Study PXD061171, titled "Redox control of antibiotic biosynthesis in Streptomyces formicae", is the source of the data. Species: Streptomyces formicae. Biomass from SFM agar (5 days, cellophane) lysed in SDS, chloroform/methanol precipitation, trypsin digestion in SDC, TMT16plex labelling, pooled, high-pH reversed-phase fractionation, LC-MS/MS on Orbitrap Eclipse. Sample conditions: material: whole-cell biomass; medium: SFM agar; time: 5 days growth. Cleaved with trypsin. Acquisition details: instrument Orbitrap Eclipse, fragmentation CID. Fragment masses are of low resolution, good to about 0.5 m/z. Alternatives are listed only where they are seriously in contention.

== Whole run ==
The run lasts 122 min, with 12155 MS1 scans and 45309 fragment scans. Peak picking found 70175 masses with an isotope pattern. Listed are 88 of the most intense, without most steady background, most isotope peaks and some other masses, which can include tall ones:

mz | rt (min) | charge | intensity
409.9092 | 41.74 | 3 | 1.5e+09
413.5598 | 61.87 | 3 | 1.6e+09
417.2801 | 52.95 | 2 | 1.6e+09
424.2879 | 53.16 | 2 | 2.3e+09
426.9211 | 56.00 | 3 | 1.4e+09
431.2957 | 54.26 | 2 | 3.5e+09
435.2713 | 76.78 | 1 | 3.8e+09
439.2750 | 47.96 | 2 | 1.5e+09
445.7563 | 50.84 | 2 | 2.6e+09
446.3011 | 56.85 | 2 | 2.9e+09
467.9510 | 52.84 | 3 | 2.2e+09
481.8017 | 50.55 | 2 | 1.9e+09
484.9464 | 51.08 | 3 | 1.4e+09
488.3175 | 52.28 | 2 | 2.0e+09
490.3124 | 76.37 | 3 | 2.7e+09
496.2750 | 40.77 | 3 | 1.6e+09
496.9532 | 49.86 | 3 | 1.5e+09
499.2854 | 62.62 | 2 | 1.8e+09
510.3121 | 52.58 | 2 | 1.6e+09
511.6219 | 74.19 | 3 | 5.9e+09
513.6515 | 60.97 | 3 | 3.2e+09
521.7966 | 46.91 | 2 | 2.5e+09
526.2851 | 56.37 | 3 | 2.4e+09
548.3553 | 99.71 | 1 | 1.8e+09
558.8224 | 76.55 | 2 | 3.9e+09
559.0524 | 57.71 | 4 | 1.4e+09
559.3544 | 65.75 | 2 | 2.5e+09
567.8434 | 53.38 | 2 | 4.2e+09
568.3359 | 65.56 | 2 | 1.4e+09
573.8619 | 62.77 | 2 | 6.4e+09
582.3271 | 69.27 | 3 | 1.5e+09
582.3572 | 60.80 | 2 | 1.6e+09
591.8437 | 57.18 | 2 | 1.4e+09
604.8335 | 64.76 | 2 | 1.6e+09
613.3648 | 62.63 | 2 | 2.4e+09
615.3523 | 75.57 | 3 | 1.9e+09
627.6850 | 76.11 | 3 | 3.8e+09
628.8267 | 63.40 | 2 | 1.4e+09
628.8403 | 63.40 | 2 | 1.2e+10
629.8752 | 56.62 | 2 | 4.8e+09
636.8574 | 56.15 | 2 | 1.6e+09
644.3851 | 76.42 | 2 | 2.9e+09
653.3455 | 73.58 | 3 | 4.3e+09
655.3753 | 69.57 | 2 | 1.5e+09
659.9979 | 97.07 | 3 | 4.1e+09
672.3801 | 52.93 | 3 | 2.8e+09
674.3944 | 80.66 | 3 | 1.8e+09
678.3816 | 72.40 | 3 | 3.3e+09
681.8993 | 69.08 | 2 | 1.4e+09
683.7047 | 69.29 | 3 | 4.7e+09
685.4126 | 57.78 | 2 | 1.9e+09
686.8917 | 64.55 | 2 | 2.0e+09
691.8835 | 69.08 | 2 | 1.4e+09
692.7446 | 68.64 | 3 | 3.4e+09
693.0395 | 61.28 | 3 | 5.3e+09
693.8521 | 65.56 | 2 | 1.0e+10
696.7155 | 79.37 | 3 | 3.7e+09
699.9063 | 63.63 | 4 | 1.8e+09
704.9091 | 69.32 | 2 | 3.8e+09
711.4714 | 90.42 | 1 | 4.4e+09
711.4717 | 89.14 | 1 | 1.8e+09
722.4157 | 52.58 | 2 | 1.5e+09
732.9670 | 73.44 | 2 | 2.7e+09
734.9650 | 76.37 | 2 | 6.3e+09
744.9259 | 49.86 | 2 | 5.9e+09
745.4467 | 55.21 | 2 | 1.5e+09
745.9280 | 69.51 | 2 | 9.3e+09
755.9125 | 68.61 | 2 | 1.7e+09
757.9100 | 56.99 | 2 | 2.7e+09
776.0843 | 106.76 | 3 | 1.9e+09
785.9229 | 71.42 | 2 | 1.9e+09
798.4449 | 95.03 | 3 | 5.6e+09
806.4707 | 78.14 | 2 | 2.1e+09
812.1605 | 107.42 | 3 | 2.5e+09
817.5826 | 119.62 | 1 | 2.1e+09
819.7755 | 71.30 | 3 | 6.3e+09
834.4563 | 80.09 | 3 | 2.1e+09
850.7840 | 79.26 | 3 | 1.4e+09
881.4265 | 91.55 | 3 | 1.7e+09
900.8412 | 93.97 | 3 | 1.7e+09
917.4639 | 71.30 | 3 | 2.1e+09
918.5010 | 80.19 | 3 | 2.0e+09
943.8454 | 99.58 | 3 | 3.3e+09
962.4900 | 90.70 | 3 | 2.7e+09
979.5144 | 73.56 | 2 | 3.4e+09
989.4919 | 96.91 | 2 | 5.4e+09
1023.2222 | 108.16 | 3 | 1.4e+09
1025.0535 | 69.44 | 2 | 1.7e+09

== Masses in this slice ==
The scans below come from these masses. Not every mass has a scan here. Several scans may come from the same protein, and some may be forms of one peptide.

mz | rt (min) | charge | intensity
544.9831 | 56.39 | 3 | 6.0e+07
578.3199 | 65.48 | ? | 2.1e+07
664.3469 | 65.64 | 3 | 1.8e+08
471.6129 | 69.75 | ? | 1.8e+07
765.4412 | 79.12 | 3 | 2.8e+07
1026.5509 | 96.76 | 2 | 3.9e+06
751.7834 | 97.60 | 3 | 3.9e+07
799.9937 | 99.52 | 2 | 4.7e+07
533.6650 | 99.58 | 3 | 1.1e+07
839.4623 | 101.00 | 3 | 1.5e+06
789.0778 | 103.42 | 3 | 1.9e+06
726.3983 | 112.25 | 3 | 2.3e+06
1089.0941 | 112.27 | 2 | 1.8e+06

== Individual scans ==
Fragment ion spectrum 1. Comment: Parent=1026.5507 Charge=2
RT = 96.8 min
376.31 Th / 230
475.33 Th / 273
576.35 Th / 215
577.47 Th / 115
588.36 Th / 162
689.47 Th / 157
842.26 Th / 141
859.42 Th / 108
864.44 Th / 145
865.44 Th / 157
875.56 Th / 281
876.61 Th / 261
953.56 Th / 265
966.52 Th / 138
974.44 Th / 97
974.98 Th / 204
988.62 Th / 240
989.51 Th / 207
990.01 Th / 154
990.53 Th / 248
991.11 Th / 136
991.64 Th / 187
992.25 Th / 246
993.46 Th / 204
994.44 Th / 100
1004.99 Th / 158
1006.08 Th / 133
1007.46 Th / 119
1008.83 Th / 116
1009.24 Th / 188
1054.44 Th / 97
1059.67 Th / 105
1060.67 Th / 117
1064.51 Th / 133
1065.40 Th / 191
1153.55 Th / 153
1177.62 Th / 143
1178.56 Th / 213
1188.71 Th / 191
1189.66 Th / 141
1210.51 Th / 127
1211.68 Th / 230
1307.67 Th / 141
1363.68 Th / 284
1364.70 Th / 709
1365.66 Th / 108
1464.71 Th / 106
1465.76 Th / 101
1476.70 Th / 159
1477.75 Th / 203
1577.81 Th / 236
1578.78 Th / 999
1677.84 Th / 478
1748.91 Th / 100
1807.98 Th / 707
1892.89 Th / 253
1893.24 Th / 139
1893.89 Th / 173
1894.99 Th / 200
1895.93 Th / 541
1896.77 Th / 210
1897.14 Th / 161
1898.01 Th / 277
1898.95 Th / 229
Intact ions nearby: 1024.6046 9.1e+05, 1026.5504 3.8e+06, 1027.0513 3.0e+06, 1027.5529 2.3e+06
Matched peaks: {"376.31": "b1", "475.33": "b2 or y5", "576.35": "b3", "588.36": "y6", "689.47": "b4", "864.44": "y8", "875.56": "b6", "988.62": "b7", "993.46": "y9", "994.44": "y9 iso1", "1059.67": "b8", "1064.51": "y10", "1177.62": "y11", "1188.71": "b9", "1189.66": "b9 iso1", "1363.68": "y13", "1464.71": "b11", "1465.76": "b11 iso1", "1476.70": "y14", "1577.81": "y15"}
Candidate peptides: {"(tmtpro)-AVTLGEIAEFELGGDAR": "99%"}

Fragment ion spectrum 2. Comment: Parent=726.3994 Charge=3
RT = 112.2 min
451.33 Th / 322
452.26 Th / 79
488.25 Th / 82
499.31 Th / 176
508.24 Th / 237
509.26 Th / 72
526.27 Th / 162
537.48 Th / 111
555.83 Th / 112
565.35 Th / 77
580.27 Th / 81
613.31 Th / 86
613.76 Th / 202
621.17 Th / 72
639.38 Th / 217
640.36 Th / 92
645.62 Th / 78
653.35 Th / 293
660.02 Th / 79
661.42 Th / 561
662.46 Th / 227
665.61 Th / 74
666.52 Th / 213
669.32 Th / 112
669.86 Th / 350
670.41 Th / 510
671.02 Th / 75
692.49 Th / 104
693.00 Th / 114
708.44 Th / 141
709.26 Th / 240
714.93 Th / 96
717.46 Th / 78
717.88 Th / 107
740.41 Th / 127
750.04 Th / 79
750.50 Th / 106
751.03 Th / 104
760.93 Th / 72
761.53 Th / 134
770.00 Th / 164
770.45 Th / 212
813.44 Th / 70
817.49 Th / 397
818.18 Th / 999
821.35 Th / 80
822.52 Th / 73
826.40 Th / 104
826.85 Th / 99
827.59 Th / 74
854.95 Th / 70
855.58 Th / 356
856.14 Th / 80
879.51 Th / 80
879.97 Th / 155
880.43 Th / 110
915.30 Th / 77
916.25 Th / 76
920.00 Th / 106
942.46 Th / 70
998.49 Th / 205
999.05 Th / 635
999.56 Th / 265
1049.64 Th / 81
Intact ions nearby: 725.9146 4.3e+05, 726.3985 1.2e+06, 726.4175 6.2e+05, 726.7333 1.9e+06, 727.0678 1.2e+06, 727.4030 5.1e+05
Matched peaks: {"508.24": "y5-H2O", "509.26": "y5-H2O iso1", "526.27": "y5", "613.31": "b9²⁺", "639.38": "y6", "640.36": "y6 iso1", "661.42": "b3", "662.46": "b3 iso1", "669.86": "b10²⁺", "740.41": "y7", "770.00": "b12²⁺", "817.49": "b13-H2O²⁺", "855.58": "b5", "999.05": "b17²⁺"}
Candidate peptides: {"(tmtpro)-LGWPPAAIDLVTLGEGTY": "90%"}

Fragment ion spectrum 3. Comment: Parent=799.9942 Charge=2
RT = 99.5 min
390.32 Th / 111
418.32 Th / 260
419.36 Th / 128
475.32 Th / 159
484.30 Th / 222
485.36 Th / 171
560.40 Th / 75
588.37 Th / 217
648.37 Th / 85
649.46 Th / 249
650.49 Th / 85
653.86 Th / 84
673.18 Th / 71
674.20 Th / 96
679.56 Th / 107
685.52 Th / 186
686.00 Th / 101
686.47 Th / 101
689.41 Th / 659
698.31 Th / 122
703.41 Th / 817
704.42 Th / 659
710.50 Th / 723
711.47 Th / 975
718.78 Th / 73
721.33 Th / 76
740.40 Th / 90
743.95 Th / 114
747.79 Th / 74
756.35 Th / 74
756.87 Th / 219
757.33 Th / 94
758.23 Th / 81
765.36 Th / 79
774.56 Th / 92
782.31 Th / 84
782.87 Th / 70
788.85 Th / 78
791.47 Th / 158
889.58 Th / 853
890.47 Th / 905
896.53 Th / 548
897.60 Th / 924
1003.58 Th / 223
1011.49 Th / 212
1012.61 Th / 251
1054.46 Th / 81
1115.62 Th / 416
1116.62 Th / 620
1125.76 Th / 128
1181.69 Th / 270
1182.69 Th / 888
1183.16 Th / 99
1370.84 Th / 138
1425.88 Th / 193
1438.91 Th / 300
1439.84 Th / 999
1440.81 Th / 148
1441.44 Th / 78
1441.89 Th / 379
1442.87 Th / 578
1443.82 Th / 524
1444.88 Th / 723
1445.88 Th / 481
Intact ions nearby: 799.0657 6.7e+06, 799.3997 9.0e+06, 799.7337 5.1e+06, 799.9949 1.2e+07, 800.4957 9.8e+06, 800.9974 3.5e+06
Matched peaks: {"390.32": "a1", "418.32": "b1", "475.32": "b2", "484.30": "y4", "560.40": "a3", "588.37": "b3", "685.52": "b4-H2O", "703.41": "b4", "710.50": "y6", "756.35": "b5-H2O", "774.56": "b5", "889.58": "b6", "896.53": "y8", "1011.49": "y9", "1115.62": "b8", "1181.69": "y11"}
Candidate peptides: {"(tmtpro)-LGIDADLLPLVR": "99%"}

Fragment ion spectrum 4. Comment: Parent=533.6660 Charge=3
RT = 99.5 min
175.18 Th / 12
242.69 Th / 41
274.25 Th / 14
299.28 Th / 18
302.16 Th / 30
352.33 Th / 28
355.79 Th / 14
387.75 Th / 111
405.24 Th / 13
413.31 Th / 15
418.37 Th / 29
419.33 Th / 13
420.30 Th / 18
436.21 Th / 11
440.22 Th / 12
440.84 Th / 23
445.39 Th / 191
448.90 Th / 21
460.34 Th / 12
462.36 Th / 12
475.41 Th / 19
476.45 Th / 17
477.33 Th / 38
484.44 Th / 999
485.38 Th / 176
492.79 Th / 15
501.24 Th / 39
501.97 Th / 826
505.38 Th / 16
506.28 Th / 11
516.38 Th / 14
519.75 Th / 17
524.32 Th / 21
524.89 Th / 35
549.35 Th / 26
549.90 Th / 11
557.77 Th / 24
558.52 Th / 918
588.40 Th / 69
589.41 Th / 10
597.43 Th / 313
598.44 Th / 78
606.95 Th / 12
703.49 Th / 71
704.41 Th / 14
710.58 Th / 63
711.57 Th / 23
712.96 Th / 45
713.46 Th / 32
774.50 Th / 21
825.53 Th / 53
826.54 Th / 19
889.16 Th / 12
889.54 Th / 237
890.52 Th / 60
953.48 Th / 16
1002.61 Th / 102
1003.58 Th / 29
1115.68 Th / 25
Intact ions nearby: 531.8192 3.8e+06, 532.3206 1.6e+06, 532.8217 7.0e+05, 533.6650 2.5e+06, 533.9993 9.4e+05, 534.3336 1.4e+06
The same neutral mass as scan 3, in a different charge state and at about the same time. Recurring here: scan 3's b1, b3, b4, b5, b6, b8, y4 and y6.
Matched peaks: {"242.69": "y4²⁺", "387.75": "b5²⁺", "418.37": "b1", "445.39": "b6²⁺", "448.90": "y8²⁺", "484.44": "y4", "485.38": "y4 iso1", "501.97": "b7²⁺", "549.35": "b8-H2O²⁺", "558.52": "b8²⁺", "588.40": "b3", "589.41": "b3 iso1", "597.43": "y5", "598.44": "y5 iso1", "703.49": "b4", "704.41": "b4 iso1", "710.58": "y6", "711.57": "y6 iso1", "712.96": "b11²⁺", "774.50": "b5", "825.53": "y7", "826.54": "y7 iso1", "889.54": "b6", "890.52": "b6 iso1", "1002.61": "b7", "1003.58": "b7 iso1", "1115.68": "b8"}
Candidate peptides: {"(tmtpro)-LGIDADLLPLVR": "99%"}

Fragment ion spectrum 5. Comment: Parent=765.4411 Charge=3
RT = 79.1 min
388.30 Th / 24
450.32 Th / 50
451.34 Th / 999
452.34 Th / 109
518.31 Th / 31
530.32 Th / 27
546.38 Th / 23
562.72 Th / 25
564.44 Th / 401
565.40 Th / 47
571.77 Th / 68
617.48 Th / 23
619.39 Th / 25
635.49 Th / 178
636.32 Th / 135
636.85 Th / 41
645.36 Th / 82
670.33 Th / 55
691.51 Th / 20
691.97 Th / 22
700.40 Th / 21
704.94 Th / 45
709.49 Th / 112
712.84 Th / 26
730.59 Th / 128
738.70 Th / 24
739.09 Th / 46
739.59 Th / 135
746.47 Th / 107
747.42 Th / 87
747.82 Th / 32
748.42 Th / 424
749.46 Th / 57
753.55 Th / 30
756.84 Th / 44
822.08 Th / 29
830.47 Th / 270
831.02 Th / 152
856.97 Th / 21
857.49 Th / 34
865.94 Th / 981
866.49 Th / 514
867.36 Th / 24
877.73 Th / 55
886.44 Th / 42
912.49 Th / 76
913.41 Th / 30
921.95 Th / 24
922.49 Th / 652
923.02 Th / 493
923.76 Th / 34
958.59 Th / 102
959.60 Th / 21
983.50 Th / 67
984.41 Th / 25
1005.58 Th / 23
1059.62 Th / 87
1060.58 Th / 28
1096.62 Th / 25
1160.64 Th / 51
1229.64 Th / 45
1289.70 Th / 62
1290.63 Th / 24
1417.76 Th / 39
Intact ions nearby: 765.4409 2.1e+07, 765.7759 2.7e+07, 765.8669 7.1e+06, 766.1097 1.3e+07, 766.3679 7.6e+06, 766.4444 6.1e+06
Matched peaks: {"451.34": "y1", "452.34": "y1 iso1", "518.31": "b3", "530.32": "b8²⁺", "546.38": "y2-H2O", "564.44": "y2", "565.40": "y2 iso1", "617.48": "y3-H2O", "619.39": "b4", "635.49": "y3", "645.36": "b10²⁺", "700.40": "b11-H2O²⁺", "709.49": "b11²⁺", "746.47": "y4-H2O", "748.42": "b5", "749.46": "b5 iso1", "830.47": "b13²⁺", "856.97": "b14-H2O²⁺", "865.94": "b14²⁺", "877.73": "y5", "922.49": "b15²⁺", "958.59": "b7", "959.60": "b7 iso1", "1005.58": "y6", "1059.62": "b8", "1060.58": "b8 iso1", "1160.64": "b9", "1289.70": "b10", "1290.63": "b10 iso1", "1417.76": "b11"}
Candidate peptides: {"(tmtpro)-GGVTEPLTTEQIEALK(tmtpro)": "99%"}

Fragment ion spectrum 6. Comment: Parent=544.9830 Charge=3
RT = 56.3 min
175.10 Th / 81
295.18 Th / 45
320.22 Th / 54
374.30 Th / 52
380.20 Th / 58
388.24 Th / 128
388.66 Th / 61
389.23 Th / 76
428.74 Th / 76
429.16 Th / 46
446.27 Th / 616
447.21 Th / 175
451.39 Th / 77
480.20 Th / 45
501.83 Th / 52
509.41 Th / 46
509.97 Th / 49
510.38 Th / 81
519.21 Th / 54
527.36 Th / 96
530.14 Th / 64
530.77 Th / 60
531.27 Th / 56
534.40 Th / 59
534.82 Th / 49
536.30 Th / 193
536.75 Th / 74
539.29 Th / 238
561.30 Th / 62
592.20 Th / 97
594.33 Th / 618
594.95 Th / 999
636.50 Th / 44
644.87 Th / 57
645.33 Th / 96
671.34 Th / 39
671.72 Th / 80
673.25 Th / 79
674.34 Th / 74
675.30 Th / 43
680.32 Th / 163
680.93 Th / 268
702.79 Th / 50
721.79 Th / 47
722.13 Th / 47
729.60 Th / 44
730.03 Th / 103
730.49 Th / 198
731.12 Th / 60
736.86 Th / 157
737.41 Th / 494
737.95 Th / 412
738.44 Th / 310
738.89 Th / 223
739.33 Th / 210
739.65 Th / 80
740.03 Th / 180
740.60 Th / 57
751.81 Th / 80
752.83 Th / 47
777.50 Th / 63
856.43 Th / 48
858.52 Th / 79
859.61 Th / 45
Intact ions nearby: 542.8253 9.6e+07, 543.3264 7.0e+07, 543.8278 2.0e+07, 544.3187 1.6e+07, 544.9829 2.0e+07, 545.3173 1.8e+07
Matched peaks: {"175.10": "y1", "388.24": "b4²⁺", "446.27": "y4", "447.21": "y4 iso1", "539.29": "p-H2O³⁺", "594.33": "b8²⁺", "645.33": "b9²⁺", "680.32": "b10²⁺", "730.03": "b11²⁺", "858.52": "y8", "859.61": "y8 iso1"}
Candidate peptides: {"(tmtpro)-QRGEALLDTAVR": "99%"}

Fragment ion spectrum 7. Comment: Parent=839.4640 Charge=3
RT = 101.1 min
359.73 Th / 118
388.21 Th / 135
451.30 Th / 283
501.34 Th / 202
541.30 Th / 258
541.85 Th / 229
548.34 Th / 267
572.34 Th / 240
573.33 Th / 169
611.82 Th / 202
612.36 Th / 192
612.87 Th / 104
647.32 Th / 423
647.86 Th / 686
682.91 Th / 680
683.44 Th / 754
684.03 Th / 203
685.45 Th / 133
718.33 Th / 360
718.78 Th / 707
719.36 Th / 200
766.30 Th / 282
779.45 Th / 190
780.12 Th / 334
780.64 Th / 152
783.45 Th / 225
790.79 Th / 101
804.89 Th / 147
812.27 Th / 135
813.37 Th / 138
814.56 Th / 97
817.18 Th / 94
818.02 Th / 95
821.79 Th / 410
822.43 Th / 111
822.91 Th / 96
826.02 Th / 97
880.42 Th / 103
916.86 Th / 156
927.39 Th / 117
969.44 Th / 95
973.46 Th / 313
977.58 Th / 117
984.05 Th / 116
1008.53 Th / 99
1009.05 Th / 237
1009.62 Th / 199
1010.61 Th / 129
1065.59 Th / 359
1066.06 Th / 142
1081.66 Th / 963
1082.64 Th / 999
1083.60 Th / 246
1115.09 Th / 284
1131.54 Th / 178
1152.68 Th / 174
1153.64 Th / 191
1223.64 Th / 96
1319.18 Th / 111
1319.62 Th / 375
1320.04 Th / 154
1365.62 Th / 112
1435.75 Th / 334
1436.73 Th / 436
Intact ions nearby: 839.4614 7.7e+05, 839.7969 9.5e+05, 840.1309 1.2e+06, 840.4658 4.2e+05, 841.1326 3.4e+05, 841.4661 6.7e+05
Matched peaks: none made
Candidate peptides: no confident match

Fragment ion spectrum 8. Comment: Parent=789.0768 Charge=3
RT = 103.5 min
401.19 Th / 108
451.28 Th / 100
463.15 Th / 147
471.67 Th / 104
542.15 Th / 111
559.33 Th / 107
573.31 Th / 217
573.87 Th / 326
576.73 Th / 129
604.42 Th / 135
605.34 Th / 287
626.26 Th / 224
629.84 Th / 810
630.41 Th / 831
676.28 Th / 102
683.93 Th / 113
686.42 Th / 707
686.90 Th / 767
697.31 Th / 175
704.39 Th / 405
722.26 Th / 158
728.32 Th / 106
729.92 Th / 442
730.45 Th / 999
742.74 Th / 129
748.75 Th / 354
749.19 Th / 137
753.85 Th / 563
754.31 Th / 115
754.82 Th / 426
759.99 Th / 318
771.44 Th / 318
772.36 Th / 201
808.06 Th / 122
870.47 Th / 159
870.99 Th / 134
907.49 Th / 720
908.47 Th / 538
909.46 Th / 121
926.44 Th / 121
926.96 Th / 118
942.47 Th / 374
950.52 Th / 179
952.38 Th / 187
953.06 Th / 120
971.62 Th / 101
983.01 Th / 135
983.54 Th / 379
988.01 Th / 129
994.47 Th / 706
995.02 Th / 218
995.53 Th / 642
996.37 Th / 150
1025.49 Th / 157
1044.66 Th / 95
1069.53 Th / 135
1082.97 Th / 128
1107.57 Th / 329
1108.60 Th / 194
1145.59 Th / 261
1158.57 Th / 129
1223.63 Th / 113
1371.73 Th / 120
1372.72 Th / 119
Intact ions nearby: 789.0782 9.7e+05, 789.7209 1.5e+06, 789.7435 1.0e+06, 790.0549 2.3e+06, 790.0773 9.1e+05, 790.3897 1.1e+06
Matched peaks: {"463.15": "y4", "604.42": "b2", "626.26": "y5", "686.42": "b9²⁺", "697.31": "y6", "729.92": "b10²⁺", "870.47": "b13²⁺", "907.49": "y8", "908.47": "y8 iso1", "988.01": "b15²⁺", "994.47": "y9", "1107.57": "y10", "1108.60": "y10 iso1", "1145.59": "b7", "1371.73": "b9", "1372.72": "b9 iso1"}
Candidate peptides: {"(tmtpro)-WLPDAEEIISPLAYAC(cam)GR": "75%", "(tmtpro)-WLPDAEELISPLAYAC(cam)GR": "15%"}
The I/L forms fit the peaks equally well.

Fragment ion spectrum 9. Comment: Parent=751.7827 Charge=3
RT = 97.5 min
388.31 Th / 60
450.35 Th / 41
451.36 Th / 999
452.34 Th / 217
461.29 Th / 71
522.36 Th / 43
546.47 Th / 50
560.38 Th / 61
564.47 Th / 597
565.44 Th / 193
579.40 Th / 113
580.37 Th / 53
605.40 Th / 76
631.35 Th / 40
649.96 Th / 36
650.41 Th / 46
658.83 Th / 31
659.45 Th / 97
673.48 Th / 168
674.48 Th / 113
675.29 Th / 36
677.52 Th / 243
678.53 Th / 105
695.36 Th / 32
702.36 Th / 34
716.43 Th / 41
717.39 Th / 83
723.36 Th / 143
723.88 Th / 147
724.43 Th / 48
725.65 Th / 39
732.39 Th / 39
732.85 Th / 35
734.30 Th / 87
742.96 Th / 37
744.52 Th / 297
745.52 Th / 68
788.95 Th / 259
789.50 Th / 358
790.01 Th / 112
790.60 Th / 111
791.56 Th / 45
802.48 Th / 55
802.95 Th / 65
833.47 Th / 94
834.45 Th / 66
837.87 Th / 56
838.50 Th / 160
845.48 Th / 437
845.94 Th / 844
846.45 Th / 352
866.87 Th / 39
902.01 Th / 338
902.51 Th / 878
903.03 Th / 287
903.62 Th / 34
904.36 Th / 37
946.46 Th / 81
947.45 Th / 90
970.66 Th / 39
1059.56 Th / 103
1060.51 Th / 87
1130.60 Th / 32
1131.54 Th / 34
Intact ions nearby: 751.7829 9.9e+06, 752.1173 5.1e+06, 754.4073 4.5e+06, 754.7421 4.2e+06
Matched peaks: {"451.36": "y1", "452.34": "y1 iso1", "461.29": "b2", "546.47": "y2-H2O", "560.38": "b3", "564.47": "y2", "565.44": "y2 iso1", "673.48": "b4", "677.52": "y3", "678.53": "y3 iso1", "723.36": "b12-H2O²⁺", "732.39": "b12²⁺", "744.52": "b5", "745.52": "b5 iso1", "788.95": "b13²⁺", "790.60": "y4", "791.56": "y4 iso1", "838.50": "y13-H2O²⁺", "845.94": "b14²⁺", "902.51": "b15²⁺", "946.46": "y15²⁺", "970.66": "b7"}
Candidate peptides: {"(tmtpro)-GVVLAPESGDSFLLLK(tmtpro)": "99%"}

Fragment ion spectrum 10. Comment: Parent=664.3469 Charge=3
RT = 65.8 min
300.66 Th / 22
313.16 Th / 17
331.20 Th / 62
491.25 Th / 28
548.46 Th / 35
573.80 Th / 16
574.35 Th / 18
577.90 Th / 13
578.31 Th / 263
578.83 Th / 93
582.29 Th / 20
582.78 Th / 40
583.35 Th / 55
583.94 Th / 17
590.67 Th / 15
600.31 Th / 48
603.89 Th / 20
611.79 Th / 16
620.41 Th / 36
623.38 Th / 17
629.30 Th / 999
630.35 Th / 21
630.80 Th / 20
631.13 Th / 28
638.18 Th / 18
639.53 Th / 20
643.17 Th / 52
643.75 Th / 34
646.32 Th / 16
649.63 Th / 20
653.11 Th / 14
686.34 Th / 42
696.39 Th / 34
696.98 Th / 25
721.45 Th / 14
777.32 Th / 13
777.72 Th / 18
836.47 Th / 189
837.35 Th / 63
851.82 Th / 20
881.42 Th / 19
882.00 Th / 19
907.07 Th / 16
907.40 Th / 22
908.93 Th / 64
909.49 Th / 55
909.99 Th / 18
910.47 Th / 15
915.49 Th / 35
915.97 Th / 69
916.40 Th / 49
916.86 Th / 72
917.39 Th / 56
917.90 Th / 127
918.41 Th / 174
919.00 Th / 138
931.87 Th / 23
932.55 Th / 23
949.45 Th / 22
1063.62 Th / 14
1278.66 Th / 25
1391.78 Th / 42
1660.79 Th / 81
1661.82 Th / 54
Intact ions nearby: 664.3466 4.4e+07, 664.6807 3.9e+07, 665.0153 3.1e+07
Matched peaks: {"300.66": "y5²⁺", "331.20": "y2", "491.25": "b1", "578.31": "y10²⁺", "582.29": "y5-H2O", "582.78": "b7²⁺", "600.31": "y5", "620.41": "b2", "630.80": "b8-H2O²⁺", "686.34": "y12²⁺", "721.45": "b3", "836.47": "b4", "837.35": "b4 iso1", "908.93": "b13²⁺", "949.45": "b5", "1278.66": "b8", "1391.78": "b9", "1660.79": "b12", "1661.82": "b12 iso1"}
Candidate peptides: {"(tmtpro)-WETDLNTNIPGDRR": "99%"}

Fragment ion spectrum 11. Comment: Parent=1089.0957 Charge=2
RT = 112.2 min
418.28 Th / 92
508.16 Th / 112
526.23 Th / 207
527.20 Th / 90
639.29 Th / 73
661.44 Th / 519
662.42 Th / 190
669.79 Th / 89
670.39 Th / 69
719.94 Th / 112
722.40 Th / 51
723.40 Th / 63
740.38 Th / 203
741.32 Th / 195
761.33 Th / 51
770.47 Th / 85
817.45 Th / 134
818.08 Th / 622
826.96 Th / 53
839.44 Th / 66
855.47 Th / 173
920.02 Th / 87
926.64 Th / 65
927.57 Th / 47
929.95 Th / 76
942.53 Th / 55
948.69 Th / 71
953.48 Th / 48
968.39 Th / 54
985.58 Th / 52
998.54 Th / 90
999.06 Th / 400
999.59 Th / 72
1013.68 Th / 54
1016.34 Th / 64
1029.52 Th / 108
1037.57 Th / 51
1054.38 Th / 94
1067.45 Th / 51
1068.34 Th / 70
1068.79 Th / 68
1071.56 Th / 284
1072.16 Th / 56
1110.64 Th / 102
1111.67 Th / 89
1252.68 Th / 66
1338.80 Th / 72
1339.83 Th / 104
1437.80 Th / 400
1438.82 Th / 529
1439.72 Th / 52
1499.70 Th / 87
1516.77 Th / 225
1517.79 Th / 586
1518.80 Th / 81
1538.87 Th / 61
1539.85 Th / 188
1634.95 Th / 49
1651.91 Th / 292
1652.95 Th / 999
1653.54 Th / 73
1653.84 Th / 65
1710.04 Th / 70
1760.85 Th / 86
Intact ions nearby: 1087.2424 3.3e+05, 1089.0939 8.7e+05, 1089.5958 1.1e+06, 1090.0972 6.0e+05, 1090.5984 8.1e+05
The same neutral mass as scan 2, in a different charge state and at about the same time. Shared peaks include that scan's b3, b5, y5 and y6.
Matched peaks: {"418.28": "b1", "508.16": "y5-H2O", "526.23": "y5", "527.20": "y5 iso1", "639.29": "y6", "661.44": "b3", "662.42": "b3 iso1", "722.40": "y7-H2O", "723.40": "y7-NH3", "740.38": "y7 or b4-H2O", "839.44": "y8", "855.47": "b5", "926.64": "b6", "927.57": "b6 iso1", "1067.45": "y10", "1110.64": "b8", "1111.67": "b8 iso1", "1338.80": "b10", "1437.80": "b11", "1516.77": "y15", "1538.87": "b12", "1634.95": "b13-NH3", "1651.91": "b13"}
Candidate peptides: {"(tmtpro)-LGWPPAAIDLVTLGEGTY": "99%"}

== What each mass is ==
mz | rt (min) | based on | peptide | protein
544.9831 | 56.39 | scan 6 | (tmtpro)-QRGEALLDTAVR | DNA primase/polymerase bifunctional N-terminal domain-containing protein (A0A291QAJ0)
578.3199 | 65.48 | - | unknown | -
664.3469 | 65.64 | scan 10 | (tmtpro)-WETDLNTNIPGDRR | Beta-lactamase (A0A291QG68)
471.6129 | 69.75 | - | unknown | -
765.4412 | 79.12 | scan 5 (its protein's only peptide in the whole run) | (tmtpro)-GGVTEPLTTEQIEALK(tmtpro) | Uncharacterized protein (A0A291Q4F8) (rests on one peptide)
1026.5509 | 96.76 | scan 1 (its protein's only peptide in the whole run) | (tmtpro)-AVTLGEIAEFELGGDAR | Phytoene dehydrogenase (A0A291Q667) (rests on one peptide)
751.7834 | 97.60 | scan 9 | (tmtpro)-GVVLAPESGDSFLLLK(tmtpro) | DNA 3'-5' helicase (A0A291QHL9)
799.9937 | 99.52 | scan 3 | (tmtpro)-LGIDADLLPLVR | DNA 3'-5' helicase (A0A291QHL9)
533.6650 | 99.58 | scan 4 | (tmtpro)-LGIDADLLPLVR | DNA 3'-5' helicase (A0A291QHL9)
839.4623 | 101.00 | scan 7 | unknown | -
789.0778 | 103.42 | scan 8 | (tmtpro)-WLPDAEEIISPLAYAC(cam)GR (I or L uncertain) | DNA primase/polymerase bifunctional N-terminal domain-containing protein (A0A291QAJ0)
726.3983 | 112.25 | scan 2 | (tmtpro)-LGWPPAAIDLVTLGEGTY | DNA primase/polymerase bifunctional N-terminal domain-containing protein (A0A291QAJ0)
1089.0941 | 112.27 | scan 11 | (tmtpro)-LGWPPAAIDLVTLGEGTY | DNA primase/polymerase bifunctional N-terminal domain-containing protein (A0A291QAJ0)

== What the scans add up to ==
- Scans 2, 6, 8 and 11: 3 peptides of DNA primase/polymerase bifunctional N-terminal domain-containing protein (KY5_3560, A0A291QAJ0). These scans cover residues 16-27, 155-172 and 198-215 of its 219 residues.
- Scans 3, 4 and 9: 2 peptides of DNA 3'-5' helicase (KY5_6030c, A0A291QHL9). These scans cover residues 64-79 and 142-153 of its 727 residues.